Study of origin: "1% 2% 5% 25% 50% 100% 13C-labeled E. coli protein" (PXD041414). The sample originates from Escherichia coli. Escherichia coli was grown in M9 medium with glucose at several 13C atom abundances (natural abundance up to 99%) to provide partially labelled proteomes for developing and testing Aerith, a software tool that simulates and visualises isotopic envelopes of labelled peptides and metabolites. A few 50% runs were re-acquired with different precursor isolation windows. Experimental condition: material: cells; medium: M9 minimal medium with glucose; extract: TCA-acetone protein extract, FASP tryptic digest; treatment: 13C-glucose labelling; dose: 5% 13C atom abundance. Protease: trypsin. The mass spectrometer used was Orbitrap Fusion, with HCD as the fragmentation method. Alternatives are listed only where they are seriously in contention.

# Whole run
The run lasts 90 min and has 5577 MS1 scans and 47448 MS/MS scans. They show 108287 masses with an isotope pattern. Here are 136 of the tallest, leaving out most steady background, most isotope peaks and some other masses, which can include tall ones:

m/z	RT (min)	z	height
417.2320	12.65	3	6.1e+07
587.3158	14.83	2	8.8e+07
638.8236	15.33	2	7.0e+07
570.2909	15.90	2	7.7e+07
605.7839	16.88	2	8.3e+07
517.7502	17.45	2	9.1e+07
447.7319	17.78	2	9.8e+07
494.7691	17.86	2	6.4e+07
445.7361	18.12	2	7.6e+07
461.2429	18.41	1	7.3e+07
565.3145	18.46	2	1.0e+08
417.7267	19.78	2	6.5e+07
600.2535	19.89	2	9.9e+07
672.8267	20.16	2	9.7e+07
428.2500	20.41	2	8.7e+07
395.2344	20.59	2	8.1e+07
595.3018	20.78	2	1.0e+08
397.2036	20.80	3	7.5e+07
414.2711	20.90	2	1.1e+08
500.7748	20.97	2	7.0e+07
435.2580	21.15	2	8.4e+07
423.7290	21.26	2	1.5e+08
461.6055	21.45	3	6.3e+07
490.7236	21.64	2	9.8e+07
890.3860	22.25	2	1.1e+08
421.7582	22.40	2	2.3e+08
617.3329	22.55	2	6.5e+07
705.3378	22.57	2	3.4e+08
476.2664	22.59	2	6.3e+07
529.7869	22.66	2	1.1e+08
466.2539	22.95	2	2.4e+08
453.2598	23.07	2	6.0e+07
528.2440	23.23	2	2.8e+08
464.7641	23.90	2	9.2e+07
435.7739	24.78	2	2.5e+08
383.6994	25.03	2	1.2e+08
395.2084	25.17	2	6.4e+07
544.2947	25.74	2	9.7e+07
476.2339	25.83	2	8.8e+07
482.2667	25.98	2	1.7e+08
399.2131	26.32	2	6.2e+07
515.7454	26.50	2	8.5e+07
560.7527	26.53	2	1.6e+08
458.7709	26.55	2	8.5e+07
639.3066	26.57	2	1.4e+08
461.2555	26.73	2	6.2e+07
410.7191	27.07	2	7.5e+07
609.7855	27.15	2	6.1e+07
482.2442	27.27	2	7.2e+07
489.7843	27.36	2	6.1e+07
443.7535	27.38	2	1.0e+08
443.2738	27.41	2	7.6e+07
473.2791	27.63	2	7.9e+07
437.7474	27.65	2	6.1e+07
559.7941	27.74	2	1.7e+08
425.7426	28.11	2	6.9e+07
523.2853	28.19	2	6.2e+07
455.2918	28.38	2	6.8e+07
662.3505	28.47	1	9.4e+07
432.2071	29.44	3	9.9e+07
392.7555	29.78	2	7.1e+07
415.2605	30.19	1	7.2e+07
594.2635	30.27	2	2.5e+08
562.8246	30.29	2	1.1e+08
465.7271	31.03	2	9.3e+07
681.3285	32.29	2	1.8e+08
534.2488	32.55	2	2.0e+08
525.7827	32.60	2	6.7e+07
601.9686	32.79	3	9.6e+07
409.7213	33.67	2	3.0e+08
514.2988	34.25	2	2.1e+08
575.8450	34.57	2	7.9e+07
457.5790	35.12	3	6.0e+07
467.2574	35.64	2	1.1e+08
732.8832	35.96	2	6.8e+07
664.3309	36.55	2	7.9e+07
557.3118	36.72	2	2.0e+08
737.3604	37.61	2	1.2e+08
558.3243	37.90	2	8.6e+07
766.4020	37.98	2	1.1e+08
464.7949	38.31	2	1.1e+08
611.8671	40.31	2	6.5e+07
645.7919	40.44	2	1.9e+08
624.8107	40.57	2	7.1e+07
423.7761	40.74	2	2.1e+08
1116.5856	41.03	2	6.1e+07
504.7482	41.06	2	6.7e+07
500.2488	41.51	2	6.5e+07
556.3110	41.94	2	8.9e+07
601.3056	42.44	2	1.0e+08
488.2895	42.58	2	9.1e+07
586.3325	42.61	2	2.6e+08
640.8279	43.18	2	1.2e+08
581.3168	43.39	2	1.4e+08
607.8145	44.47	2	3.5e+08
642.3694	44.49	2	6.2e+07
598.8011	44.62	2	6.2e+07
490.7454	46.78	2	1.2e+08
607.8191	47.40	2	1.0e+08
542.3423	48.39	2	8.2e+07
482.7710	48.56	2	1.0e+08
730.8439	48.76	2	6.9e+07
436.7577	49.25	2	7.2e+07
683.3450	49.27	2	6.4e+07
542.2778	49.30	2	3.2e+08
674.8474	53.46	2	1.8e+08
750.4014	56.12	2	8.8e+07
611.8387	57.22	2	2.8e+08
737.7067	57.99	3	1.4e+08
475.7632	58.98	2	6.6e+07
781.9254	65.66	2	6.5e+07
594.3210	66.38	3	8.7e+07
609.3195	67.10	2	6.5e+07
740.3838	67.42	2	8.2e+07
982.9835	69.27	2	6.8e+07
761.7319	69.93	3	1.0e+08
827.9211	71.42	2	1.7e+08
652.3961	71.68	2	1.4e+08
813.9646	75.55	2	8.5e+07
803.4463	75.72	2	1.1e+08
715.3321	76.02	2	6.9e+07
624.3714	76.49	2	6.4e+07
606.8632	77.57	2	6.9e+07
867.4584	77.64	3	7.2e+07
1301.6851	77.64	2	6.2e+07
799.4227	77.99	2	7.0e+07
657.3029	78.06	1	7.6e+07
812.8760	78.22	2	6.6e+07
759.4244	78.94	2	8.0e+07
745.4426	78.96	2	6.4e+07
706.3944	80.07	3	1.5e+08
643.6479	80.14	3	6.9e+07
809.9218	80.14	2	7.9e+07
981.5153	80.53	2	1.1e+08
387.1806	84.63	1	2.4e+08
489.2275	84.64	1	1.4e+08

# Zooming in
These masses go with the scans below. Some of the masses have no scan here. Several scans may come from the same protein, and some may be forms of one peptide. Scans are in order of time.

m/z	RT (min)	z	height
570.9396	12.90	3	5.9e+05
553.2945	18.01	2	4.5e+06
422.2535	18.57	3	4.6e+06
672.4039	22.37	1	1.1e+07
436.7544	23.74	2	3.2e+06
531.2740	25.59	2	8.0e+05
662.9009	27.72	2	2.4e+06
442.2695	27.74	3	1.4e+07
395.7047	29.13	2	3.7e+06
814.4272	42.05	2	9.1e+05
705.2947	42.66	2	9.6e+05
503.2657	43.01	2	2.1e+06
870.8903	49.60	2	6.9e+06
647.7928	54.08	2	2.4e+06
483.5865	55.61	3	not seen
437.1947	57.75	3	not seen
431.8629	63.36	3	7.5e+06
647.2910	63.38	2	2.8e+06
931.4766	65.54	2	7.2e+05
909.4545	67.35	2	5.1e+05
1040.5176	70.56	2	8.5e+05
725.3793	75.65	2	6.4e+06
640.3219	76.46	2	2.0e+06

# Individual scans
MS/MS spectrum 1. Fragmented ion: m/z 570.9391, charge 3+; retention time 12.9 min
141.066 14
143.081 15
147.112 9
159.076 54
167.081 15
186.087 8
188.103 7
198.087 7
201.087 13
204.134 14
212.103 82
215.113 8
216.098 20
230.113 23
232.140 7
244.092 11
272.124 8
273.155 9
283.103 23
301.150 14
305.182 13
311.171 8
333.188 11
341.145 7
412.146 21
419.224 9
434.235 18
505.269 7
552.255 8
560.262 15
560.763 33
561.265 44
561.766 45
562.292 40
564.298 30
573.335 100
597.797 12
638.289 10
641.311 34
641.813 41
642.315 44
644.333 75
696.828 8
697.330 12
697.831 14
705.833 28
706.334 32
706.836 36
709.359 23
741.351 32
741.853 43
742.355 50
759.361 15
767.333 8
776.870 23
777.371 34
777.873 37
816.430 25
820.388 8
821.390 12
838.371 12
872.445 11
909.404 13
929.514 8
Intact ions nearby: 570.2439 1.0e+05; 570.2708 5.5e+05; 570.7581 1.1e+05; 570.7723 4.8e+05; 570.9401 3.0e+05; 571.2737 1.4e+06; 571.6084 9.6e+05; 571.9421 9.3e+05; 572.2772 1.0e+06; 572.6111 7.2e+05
Interpreted peaks: y1 at 147.11, y2 at 204.13, y3 at 305.18, y4 at 419.22, y6 at 644.33, y7 at 759.36, y8 at 872.45, y12^2+ at 597.80, y13^2+ at 641.31, y14^2+ at 705.83, y15^2+ at 741.35, y16^2+ at 776.87, y17^2+ at 820.39, b2 at 159.08, b3 at 230.11, b4 at 301.15, y14-18^2+ at 696.83, b2-18 at 141.07, b3-18 at 212.10, b14-17^2+ at 638.29, a4 at 273.16, internal AGG at 186.09, internal SAG-18 at 198.09, internal SAG at 216.10, internal AAE at 272.12, internal DPQ at 341.15, y13^2+ M+1 at 641.81, y13^2+ M+2 at 642.32, y14-18^2+ M+1 at 697.33, y14-18^2+ M+2 at 697.83, y14^2+ M+1 at 706.33, y14^2+ M+2 at 706.84, y15^2+ M+1 at 741.85, y15^2+ M+2 at 742.36, y16^2+ M+1 at 777.37, y16^2+ M+2 at 777.87
Interpretation: ASAAESAGGHLDPQNTGK (prob. 0.99)
Source protein: Superoxide dismutase [Cu-Zn] (sodC, P0AGD2)

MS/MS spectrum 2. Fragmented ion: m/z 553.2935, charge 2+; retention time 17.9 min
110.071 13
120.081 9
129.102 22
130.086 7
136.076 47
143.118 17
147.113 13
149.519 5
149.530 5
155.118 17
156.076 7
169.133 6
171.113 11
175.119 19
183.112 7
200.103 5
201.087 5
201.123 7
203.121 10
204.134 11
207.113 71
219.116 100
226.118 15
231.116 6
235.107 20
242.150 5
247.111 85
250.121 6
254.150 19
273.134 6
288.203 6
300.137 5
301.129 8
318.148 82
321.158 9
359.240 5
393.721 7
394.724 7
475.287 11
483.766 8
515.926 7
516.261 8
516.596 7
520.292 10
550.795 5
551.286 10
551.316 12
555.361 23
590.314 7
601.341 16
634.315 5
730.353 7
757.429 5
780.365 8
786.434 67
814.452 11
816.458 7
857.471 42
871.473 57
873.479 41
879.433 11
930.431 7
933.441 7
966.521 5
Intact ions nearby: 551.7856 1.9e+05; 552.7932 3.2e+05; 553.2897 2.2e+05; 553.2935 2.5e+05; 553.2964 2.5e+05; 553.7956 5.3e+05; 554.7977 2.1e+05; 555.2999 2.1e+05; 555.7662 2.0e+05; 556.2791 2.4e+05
Interpreted peaks: y1 at 175.12, y2 at 288.20, y3 at 359.24, y5 at 601.34, y7 at 757.43, y8 at 814.45, y9 at 871.47, b2 at 235.11, a2 at 207.11, immonium Y at 136.08
Interpretation: AYGGGVNQALR (prob. 0.99)
Source protein: IMPACT family member YigZ (yigZ, P27862)

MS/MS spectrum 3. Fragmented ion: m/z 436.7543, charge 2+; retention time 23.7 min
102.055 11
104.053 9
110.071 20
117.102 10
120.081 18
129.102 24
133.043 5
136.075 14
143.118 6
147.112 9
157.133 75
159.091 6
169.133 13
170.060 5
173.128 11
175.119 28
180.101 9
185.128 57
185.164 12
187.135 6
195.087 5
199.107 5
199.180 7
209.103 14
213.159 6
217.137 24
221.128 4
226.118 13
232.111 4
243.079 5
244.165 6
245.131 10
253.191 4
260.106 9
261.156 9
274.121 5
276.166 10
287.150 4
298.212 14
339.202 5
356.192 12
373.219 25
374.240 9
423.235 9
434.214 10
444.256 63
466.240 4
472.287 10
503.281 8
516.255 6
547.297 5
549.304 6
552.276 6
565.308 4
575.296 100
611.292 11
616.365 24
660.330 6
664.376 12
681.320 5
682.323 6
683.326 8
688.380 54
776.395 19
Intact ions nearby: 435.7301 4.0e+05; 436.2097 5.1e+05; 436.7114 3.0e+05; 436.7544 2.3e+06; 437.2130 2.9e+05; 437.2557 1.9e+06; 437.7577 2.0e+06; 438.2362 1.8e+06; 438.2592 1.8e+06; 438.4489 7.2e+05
Interpreted peaks: y1 at 175.12, y2 at 276.17, y3 at 373.22, y4 at 444.26, y5 at 575.30, y6 at 688.38, b2 at 185.13, b3 at 298.21, y3-17 at 356.19, a2 at 157.13, internal PT at 199.11, internal IM-28 at 217.14, internal IM at 245.13, immonium M at 104.05
Interpretation: ALIMAPTR (prob. 0.99)
Source protein: ATP-dependent RNA helicase RhlB (rhlB, Q8XAT4)

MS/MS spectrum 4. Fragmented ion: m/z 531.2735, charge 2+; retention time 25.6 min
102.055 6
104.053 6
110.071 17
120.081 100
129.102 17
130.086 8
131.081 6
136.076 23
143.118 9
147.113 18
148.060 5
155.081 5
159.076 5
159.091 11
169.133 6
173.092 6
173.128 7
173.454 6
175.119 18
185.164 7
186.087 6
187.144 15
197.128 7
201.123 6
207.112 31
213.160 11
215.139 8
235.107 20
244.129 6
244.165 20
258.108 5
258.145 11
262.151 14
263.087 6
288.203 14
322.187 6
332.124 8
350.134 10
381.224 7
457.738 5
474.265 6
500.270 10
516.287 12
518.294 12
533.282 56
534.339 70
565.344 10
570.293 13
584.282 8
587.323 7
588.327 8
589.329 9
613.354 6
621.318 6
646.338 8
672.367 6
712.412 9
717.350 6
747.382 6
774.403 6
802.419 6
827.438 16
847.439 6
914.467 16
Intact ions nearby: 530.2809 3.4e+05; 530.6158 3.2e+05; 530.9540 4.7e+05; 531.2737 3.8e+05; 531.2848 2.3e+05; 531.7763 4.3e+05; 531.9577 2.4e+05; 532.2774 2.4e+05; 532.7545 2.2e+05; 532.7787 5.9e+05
Interpreted peaks: y1 at 147.11, y2 at 244.17, y3 at 381.22, y5 at 565.34, y6 at 712.41, y7 at 827.44, y8 at 914.47, y8^2+ at 457.74, b2 at 235.11, b3 at 350.13, y1-18 at 129.10, y1-17 at 130.09, b3-18 at 332.12, a2 at 207.11, internal ALH at 322.19, immonium H at 110.07, immonium F at 120.08
Interpretation: FSDFALHPK (prob. 0.99)
Source protein: ATP-dependent RNA helicase RhlB (rhlB, Q8XAT4)
Another precursor seems to contribute: KEELLTTQEELQK, 3+, precursor 530.29. Ions: b2 at 258.15, b4 at 500.27, b5 at 613.35, y5 at 646.34, y6 at 774.40

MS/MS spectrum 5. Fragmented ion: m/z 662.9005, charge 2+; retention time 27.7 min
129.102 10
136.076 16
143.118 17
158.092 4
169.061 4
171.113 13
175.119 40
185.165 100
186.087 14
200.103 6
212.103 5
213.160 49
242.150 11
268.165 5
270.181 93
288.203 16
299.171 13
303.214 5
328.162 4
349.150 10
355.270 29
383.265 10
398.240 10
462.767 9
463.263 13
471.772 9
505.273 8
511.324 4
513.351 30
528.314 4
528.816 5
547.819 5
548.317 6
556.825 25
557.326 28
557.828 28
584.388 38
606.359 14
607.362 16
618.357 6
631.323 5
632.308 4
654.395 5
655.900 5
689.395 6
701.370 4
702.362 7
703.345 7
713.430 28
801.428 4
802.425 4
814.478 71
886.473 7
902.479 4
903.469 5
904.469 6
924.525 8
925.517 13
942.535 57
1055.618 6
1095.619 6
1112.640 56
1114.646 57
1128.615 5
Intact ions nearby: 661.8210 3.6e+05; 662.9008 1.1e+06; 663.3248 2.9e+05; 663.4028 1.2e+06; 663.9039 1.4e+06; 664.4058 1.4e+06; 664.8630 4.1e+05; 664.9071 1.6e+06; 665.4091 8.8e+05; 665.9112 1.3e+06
Interpreted peaks: y1 at 175.12, y2 at 303.21, y4 at 513.35, y5 at 584.39, y6 at 713.43, y7 at 814.48, y8 at 942.54, y8^2+ at 471.77, y9 at 1055.62, y9^2+ at 528.31, y10 at 1112.64, y10^2+ at 556.83, y11^2+ at 606.36, b2 at 213.16, b3 at 270.18, b4 at 383.27, b5 at 511.32, y1-17 at 158.09, y8-18 at 924.53, y8-17 at 925.52, y8-18^2+ at 462.77, y8-17^2+ at 463.26, y10-17 at 1095.62, y10-18^2+ at 547.82, y10-17^2+ at 548.32, a2 at 185.17, a4 at 355.27, internal GL-28 at 143.12, internal GL at 171.11, internal LQ at 242.15, internal GLQ at 299.17, internal VGLQ at 398.24, y10^2+ M+1 at 557.33, y10^2+ M+2 at 557.83
Interpretation: IVGLQTEAPLKR (prob. 0.99)
Source protein: Formate acetyltransferase 1 (pflB, P09373)

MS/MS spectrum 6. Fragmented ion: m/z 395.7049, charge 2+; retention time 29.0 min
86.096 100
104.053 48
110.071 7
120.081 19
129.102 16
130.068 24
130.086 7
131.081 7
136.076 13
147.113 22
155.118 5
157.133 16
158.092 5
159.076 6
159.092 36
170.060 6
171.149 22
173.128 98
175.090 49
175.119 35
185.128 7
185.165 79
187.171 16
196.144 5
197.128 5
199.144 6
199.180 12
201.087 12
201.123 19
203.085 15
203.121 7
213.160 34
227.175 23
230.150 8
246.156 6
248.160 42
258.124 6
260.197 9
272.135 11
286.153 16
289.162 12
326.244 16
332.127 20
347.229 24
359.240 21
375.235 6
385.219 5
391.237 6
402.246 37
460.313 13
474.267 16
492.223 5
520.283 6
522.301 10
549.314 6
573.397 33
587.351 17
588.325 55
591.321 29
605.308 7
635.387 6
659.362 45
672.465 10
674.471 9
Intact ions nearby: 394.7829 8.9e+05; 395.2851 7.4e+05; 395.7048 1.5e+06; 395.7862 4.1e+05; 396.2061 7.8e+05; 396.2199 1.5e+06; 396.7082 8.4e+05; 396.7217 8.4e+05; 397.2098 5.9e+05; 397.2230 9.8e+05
Interpreted peaks: y1 at 175.12, y3 at 289.16, y5 at 588.33, y6 at 659.36, b2 at 203.09, y1-17 at 158.09, y3-17 at 272.14, y5-17^2+ at 286.15, a2 at 175.09, immonium L/I at 86.10, immonium M at 104.05, immonium W at 159.09
Interpretation: MALWGGR (prob. 0.75); else MAWLGGR (prob. 0.10)
Source protein: Argininosuccinate lyase (argH, Q8X730), if the peptide is right

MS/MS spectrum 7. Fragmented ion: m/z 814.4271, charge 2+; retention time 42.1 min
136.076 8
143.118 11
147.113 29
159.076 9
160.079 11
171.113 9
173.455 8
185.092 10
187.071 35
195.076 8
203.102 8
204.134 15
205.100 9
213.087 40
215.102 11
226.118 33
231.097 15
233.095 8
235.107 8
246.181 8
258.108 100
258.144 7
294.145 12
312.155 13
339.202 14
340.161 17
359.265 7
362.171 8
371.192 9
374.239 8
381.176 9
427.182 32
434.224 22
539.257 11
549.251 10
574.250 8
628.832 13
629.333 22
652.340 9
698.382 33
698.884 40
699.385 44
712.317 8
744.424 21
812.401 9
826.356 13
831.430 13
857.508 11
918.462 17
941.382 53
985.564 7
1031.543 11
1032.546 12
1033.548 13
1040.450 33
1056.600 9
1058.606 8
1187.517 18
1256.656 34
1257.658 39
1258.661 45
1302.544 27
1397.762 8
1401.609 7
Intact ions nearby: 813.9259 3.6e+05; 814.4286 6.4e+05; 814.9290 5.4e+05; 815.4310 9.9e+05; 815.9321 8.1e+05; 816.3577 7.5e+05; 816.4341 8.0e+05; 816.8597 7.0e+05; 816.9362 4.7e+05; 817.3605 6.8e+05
Interpreted peaks: y1 at 147.11, y2 at 246.18, y3 at 359.27, y7 at 744.42, y8 at 857.51, y9 at 985.56, y10 at 1056.60, y14^2+ at 698.38, b2 at 233.10, a2 at 205.10, y14^2+ M+1 at 698.88, y14^2+ M+2 at 699.39
Interpretation: MTPGGQAQIGNVDLVK (prob. 0.90)
Source protein: N-acetylglucosamine repressor (nagC, P0AF22)

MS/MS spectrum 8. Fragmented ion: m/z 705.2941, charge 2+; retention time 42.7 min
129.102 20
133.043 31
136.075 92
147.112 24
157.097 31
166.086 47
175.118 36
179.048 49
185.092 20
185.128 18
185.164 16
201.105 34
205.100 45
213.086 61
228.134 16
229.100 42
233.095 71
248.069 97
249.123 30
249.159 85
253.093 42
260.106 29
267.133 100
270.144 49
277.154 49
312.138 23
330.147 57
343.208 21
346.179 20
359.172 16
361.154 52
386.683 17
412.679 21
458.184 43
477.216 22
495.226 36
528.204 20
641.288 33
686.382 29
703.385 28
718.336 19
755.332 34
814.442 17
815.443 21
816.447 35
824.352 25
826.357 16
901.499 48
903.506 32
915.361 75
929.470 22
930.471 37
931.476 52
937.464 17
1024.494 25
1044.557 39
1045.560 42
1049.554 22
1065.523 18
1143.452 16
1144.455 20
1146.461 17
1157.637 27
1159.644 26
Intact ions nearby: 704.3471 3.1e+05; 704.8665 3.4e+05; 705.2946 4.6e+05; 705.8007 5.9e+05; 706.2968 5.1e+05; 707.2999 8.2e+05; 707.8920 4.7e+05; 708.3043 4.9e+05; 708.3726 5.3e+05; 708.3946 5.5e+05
Interpreted peaks: y1 at 166.09, y2 at 267.13, y4 at 495.23, b2 at 253.09, b5 at 528.20, b6 at 641.29, b7 at 755.33, b8 at 915.36, b8^2+ at 458.18, b10 at 1143.45, y2-18 at 249.12, y4-18 at 477.22, internal PMT-18 at 312.14, internal PMT at 330.15, immonium C(cam) at 133.04, b10 M+1 at 1144.46
Interpretation: HDSSTLNC[+57.0215]PMTF (prob. 0.99)
Source protein: S-formylglutathione hydrolase YeiG (yeiG, Q8X635)

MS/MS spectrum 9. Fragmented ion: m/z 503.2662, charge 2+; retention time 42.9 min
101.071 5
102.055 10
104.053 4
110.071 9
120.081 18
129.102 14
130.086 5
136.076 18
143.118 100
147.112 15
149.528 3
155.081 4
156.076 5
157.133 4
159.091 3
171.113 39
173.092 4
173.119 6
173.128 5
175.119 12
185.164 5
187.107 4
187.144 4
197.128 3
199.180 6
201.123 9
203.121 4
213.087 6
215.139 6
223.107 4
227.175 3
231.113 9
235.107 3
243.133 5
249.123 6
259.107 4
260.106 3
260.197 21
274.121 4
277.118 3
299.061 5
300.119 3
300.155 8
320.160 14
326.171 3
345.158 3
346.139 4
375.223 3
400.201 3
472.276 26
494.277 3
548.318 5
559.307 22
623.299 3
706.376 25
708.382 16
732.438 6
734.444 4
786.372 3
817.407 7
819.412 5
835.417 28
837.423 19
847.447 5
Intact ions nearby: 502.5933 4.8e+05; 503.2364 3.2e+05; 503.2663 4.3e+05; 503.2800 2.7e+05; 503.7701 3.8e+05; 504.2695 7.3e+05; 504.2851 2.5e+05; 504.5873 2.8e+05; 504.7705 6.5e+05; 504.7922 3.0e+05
Interpreted peaks: y1 at 147.11, y2 at 260.20, y3 at 375.22, y4 at 472.28, y5 at 559.31, y6 at 706.38, y7 at 835.42, b2 at 171.11, b3 at 300.16, y1-18 at 129.10, y1-17 at 130.09, y7-18 at 817.41, a2 at 143.12, internal PD at 213.09, internal LE-28 at 215.14, internal FS at 235.11, internal LE at 243.13, internal EF-28 at 249.12, internal EF-18 at 259.11, internal EF at 277.12, internal SPD at 300.12, internal PDL at 326.17, immonium E at 102.06, immonium F at 120.08
Interpretation: GLEFSPDLK (prob. 0.99)
Source protein: Superoxide dismutase [Cu-Zn] (sodC, P0AGD2)

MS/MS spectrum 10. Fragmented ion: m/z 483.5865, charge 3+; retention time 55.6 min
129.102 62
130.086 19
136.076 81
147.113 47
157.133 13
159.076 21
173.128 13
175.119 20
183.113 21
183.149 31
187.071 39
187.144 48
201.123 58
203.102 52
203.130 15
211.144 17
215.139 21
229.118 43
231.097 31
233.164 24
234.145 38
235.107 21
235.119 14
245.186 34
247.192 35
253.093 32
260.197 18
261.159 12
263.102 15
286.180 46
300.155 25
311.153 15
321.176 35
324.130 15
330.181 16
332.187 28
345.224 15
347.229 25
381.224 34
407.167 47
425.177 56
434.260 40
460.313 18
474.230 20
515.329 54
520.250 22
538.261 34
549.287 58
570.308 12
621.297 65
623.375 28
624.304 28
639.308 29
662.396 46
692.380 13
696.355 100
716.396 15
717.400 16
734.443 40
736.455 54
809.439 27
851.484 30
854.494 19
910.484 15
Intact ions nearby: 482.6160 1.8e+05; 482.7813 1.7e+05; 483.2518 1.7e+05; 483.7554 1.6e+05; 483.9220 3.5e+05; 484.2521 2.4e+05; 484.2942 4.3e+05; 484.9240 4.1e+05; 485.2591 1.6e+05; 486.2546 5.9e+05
Interpreted peaks: y1 at 147.11, y2 at 234.15, y3 at 321.18, y4 at 434.26, y5 at 549.29, y6 at 696.36, y7 at 809.44, y8 at 910.48, b2 at 253.09, b3 at 324.13, b4 at 425.18, b5 at 538.26, b6 at 639.31, y1-18 at 129.10, y1-17 at 130.09, b4-18 at 407.17, b5-18 at 520.25, b6-18 at 621.30, b6-18^2+ at 311.15
Interpretation: HDATITLFDLSSK picked at isotope +1 (prob. 0.99)
Source protein: N-acetylglucosamine repressor (nagC, P0AF22)

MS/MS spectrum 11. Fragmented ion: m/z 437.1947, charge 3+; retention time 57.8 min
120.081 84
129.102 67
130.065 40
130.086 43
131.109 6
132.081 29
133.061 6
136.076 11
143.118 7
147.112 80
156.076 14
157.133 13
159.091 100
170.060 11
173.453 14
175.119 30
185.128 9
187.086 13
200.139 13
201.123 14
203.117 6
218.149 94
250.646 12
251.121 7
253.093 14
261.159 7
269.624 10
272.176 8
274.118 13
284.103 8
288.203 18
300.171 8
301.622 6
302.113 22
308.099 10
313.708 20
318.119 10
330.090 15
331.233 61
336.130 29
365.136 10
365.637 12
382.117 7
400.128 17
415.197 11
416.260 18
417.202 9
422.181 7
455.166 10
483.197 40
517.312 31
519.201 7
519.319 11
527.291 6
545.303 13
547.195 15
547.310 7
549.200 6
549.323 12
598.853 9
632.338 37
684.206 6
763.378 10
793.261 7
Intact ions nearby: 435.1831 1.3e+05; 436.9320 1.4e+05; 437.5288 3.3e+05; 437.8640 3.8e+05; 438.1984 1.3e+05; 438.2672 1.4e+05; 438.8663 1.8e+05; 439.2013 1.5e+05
Interpreted peaks: y1 at 147.11, y2 at 218.15, y3 at 331.23, y4 at 517.31, y5 at 632.34, y6 at 763.38, b3 at 400.13, b4 at 547.20, b6 at 793.26, y1-18 at 129.10, y1-17 at 130.09, y2-18 at 200.14, y2-17 at 201.12, y4-17^2+ at 250.65, b3-64 at 336.13, b3-18 at 382.12, b4-64 at 483.20, a4 at 519.20, internal LA-28 at 157.13, internal LA at 185.13, internal DH at 253.09, internal WL-28 at 272.18, internal DW-28 at 274.12, internal WL at 300.17, internal DW at 302.11, internal DWL at 415.20, immonium F at 120.08, immonium W at 159.09
Interpretation: M[+15.9949]DHFMDWLAK (prob. 0.95)
Source protein: Formate acetyltransferase 1 (pflB, P09373)

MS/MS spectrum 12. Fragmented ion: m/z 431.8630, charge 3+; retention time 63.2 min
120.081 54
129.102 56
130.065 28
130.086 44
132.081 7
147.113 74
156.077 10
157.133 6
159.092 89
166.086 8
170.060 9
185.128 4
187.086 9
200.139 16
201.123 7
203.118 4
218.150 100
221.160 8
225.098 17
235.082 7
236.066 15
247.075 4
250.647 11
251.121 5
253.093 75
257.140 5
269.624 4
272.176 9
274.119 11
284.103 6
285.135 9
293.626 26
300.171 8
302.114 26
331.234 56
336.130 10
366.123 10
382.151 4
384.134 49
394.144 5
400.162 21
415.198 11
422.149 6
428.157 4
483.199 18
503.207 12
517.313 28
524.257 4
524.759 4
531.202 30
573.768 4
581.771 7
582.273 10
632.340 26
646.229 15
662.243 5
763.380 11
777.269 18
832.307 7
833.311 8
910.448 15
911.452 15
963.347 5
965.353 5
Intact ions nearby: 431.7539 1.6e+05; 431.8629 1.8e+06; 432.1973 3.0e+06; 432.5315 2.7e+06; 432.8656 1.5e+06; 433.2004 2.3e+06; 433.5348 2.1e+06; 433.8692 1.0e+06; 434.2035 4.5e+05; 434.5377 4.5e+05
Relative to scan 11, the neutral mass is about 16.00 Da lighter. The peaks in common include that scan's y1, y2, y3, y4, y5 and y6. Moved by the same mass: scan 11's b3 to 384.13, b4 to 531.20, b6 to 777.27.
Interpreted peaks: y1 at 147.11, y2 at 218.15, y3 at 331.23, y4 at 517.31, y5 at 632.34, y6 at 763.38, y7 at 910.45, y8^2+ at 524.26, y9^2+ at 581.77, b2 at 247.08, b3 at 384.13, b4 at 531.20, b5 at 662.24, b6 at 777.27, b7 at 963.35, y1-18 at 129.10, y1-17 at 130.09, y2-18 at 200.14, y2-17 at 201.12, y4-17^2+ at 250.65, b3-18 at 366.12, a4 at 503.21, internal LA-28 at 157.13, internal LA at 185.13, internal DH-28 at 225.10, internal DH at 253.09, internal HF-28 at 257.14, internal WL-28 at 272.18, internal DW-28 at 274.12, internal HF at 285.14, internal WL at 300.17, internal DW at 302.11, internal FMD at 394.14, internal DHF at 400.16, internal DWL at 415.20, immonium F at 120.08, immonium W at 159.09, y8^2+ M+1 at 524.76, y9^2+ M+1 at 582.27, y7 M+1 at 911.45
Interpretation: MDHFMDWLAK (prob. 0.99)
Source protein: Formate acetyltransferase 1 (pflB, P09373)

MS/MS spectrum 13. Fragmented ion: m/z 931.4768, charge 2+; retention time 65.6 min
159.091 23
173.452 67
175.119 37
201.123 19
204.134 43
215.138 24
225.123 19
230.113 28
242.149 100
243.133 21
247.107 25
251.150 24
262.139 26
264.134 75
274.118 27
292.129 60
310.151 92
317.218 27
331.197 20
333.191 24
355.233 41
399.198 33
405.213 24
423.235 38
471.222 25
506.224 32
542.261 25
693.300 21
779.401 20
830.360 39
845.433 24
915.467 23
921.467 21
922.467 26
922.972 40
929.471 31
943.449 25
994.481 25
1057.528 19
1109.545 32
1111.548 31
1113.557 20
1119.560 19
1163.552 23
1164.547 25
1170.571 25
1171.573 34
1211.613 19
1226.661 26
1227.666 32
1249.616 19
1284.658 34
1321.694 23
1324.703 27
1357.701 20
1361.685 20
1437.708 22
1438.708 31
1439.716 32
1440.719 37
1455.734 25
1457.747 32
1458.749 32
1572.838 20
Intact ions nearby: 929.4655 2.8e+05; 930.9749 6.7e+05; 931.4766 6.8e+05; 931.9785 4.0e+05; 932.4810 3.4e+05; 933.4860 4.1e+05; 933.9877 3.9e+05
Interpreted peaks: y2 at 262.14, y3 at 399.20, y5 at 693.30, y6 at 830.36, y7 at 943.45, y9 at 1170.57, y12 at 1455.73, b2 at 292.13, b3 at 405.21, y12-17 at 1438.71, b2-18 at 274.12, a2 at 264.13, p-18^2+ at 921.47, y9 M+1 at 1171.57, y12-17 M+1 at 1439.72, y12-17 M+2 at 1440.72
Interpretation: QYITALNIIHYMHDK picked at isotope +2 (prob. 0.98)
Source protein: Formate acetyltransferase 1 (pflB, P09373)

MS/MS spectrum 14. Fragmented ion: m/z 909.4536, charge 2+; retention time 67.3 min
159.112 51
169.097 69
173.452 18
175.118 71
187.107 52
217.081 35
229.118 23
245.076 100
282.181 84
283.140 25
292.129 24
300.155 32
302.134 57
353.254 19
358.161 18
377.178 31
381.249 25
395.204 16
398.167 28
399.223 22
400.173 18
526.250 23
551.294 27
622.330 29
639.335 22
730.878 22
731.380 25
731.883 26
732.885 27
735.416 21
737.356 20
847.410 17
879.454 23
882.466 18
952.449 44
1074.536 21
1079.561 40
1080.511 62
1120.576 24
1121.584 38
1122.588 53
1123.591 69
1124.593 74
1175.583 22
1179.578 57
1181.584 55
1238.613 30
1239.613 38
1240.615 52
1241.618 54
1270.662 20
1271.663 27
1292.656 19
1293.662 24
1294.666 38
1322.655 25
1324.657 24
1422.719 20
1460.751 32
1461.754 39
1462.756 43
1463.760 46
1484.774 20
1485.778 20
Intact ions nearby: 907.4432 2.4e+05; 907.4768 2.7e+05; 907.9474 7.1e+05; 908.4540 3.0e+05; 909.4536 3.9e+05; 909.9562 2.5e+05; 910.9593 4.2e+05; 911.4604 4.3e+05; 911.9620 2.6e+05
Interpreted peaks: y1 at 175.12, y3 at 377.18, y6 at 737.36, y8 at 952.45, y9 at 1080.51, y10 at 1179.58, y11 at 1292.66, y13 at 1460.75, y13^2+ at 730.88, b2 at 245.08, b3 at 358.16, b5 at 526.25, b6 at 639.34, y7-18 at 847.41, b12-18 at 1324.66, a2 at 217.08, internal LPA at 282.18, internal VSD at 302.13, internal PALV at 381.25, y13^2+ M+1 at 731.38, y13^2+ M+2 at 731.88, y11 M+1 at 1293.66, y11 M+2 at 1294.67, y13 M+1 at 1461.75, y13 M+2 at 1462.76, y13 M+3 at 1463.76
Interpretation: DELPALVQSQFNVSDR (prob. 0.99)
Source protein: S-formylglutathione hydrolase YeiG (yeiG, Q8X635)

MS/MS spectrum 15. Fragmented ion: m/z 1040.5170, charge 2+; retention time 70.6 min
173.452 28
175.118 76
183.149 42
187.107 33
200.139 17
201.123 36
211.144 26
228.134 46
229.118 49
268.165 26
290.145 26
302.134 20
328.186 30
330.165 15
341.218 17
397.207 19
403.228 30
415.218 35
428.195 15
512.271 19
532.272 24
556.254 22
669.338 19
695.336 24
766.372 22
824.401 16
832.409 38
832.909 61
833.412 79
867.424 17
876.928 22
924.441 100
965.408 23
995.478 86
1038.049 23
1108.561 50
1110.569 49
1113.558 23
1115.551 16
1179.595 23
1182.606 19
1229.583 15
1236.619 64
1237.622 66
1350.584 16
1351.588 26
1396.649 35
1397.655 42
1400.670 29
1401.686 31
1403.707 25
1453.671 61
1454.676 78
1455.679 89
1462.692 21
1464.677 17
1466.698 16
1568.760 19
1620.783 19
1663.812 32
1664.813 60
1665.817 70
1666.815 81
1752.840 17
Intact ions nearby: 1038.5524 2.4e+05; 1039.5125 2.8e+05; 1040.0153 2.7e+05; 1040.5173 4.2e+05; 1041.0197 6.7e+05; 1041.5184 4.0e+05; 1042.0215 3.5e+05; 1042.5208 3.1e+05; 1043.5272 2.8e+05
Interpreted peaks: y1 at 175.12, y2 at 290.15, y3 at 403.23, y4 at 532.27, y5 at 695.34, y6 at 766.37, y7 at 867.42, y8 at 924.44, y9 at 995.48, y10 at 1108.56, y11 at 1179.60, y12 at 1236.62, y13 at 1396.65, y14 at 1453.67, y16 at 1663.81, y16^2+ at 832.41, b2 at 229.12, b3 at 328.19, b4 at 415.22, b5 at 512.27, b4-18 at 397.21, b8-18 at 824.40, a2 at 201.12, internal PLG at 268.17, internal DVS at 302.13, internal PLGC[+57.0215] at 428.20, internal PLGC[+57.0215]GA at 556.25, y16^2+ M+1 at 832.91, y16^2+ M+2 at 833.41, y12 M+1 at 1237.62, y13 M+1 at 1397.66, y14 M+1 at 1454.68, y14 M+2 at 1455.68, y16 M+1 at 1664.81, y16 M+2 at 1665.82, y16 M+3 at 1666.82
Interpretation: LDVSPLGC[+57.0215]GALAGTAYEIDR picked at isotope +2 (prob. 0.99)
Source protein: Argininosuccinate lyase (argH, Q8X730)

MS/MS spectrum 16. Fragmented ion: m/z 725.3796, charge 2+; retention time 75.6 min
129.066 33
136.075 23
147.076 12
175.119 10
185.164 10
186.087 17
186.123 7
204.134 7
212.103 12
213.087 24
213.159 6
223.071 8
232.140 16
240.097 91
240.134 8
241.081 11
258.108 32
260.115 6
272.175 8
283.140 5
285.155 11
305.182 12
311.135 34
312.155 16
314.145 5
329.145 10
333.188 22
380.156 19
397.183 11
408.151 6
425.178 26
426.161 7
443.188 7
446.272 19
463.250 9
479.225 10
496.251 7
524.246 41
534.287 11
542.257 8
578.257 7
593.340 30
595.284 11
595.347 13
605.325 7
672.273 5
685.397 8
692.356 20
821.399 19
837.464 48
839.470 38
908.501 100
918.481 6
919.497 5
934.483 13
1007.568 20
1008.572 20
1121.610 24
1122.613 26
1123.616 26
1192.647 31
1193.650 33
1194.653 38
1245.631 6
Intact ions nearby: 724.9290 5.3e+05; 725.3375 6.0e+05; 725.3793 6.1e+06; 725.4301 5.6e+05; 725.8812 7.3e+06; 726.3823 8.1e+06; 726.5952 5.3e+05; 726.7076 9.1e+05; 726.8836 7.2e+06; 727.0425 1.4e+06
Interpreted peaks: y1 at 175.12, y2 at 232.14, y3 at 333.19, y4 at 446.27, y5 at 593.34, y7 at 837.46, y8 at 908.50, y9 at 1007.57, y10 at 1121.61, y11 at 1192.65, b2 at 258.11, b3 at 329.15, b4 at 443.19, b5 at 542.26, b2-18 at 240.10, b2-17 at 241.08, b3-18 at 311.14, b4-18 at 425.18, b4-17 at 426.16, b5-18 at 524.25, b6-18 at 595.28, internal AN at 186.09, internal ANV at 285.16, internal QAN at 314.15, y9 M+1 at 1008.57, y10 M+1 at 1122.61, y10 M+2 at 1123.62, y11 M+1 at 1193.65, y11 M+2 at 1194.65
Interpretation: EQANVALMFLTGR (prob. 0.99)
Source protein: Aerobic respiration control protein ArcA (arcA, P0A9Q3)

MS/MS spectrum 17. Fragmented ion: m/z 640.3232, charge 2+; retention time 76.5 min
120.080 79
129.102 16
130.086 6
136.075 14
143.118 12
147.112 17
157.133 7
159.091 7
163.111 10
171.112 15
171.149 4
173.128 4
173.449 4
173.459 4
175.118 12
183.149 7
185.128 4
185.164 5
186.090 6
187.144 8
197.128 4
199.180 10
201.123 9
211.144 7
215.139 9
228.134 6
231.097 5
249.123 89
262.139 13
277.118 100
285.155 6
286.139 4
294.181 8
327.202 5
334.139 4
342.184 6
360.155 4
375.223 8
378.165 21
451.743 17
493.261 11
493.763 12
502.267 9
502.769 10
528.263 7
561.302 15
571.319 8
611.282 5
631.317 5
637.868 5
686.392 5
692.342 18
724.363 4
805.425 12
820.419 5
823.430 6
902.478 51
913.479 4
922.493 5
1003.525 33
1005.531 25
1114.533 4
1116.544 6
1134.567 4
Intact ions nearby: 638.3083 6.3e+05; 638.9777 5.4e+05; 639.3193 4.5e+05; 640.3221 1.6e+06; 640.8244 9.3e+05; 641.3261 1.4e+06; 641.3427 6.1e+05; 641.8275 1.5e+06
Interpreted peaks: y1 at 147.11, y2 at 262.14, y3 at 375.22, y4 at 561.30, y5 at 692.34, y6 at 805.43, y7 at 902.48, y7^2+ at 451.74, y8 at 1003.53, y8^2+ at 502.27, b2 at 277.12, b3 at 378.17, y1-18 at 129.10, y1-17 at 130.09, y8-18^2+ at 493.26, b3-18 at 360.16, a2 at 249.12, p-18^2+ at 631.32, internal PL-28 at 183.15, internal PL at 211.14, internal ET at 231.10, internal PLM at 342.18, internal PLMW at 528.26, immonium F at 120.08, immonium W at 159.09, y8-18^2+ M+1 at 493.76, y8^2+ M+1 at 502.77
Interpretation: FETPLMWIDK (prob. 0.99)
Source protein: 7-cyano-7-deazaguanine synthase (queC, Q8XE52)

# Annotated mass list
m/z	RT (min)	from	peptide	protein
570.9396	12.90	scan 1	ASAAESAGGHLDPQNTGK	sodC
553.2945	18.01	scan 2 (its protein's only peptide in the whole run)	AYGGGVNQALR	yigZ (rests on one peptide)
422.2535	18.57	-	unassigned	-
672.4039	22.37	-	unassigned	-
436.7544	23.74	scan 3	ALIMAPTR	rhlB
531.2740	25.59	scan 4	FSDFALHPK	rhlB
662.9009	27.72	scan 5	IVGLQTEAPLKR	pflB
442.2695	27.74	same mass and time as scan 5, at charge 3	IVGLQTEAPLKR	pflB
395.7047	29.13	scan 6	MALWGGR (uncertain)	argH, if the peptide is right
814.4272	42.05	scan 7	MTPGGQAQIGNVDLVK	nagC
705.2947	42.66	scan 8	HDSSTLNC[+57.0215]PMTF	yeiG
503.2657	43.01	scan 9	GLEFSPDLK	sodC
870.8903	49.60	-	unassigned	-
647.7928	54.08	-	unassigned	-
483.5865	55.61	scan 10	HDATITLFDLSSK picked at isotope +1	nagC
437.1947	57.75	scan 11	M[+15.9949]DHFMDWLAK	pflB
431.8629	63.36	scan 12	MDHFMDWLAK	pflB
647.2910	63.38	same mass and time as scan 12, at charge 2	MDHFMDWLAK	pflB
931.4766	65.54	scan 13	QYITALNIIHYMHDK picked at isotope +2	pflB
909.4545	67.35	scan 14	DELPALVQSQFNVSDR	yeiG
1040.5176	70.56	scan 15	LDVSPLGC[+57.0215]GALAGTAYEIDR picked at isotope +2	argH
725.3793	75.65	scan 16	EQANVALMFLTGR	arcA
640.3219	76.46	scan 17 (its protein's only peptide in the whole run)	FETPLMWIDK	queC (rests on one peptide)

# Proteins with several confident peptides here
- Scans 1 and 9: 2 peptides of Superoxide dismutase [Cu-Zn] (sodC, P0AGD2). These scans cover residues 49-57 and 83-100 of its 173 residues.
- Scans 3 and 4: 2 peptides of ATP-dependent RNA helicase RhlB (rhlB, Q8XAT4). These scans cover residues 11-19 and 87-94 of its 421 residues.
- Scans 5, 11, 12 and 13: 3 peptides of Formate acetyltransferase 1 (pflB, P09373). These scans cover residues 97-108 and 480-504 of its 760 residues.
- Scans 7 and 10: 2 peptides of N-acetylglucosamine repressor (nagC, P0AF22). These scans cover residues 1-16 and 96-108 of its 406 residues.
- Scans 8 and 14: 2 peptides of S-formylglutathione hydrolase YeiG (yeiG, Q8X635). These scans cover residues 19-30 and 123-138 of its 278 residues.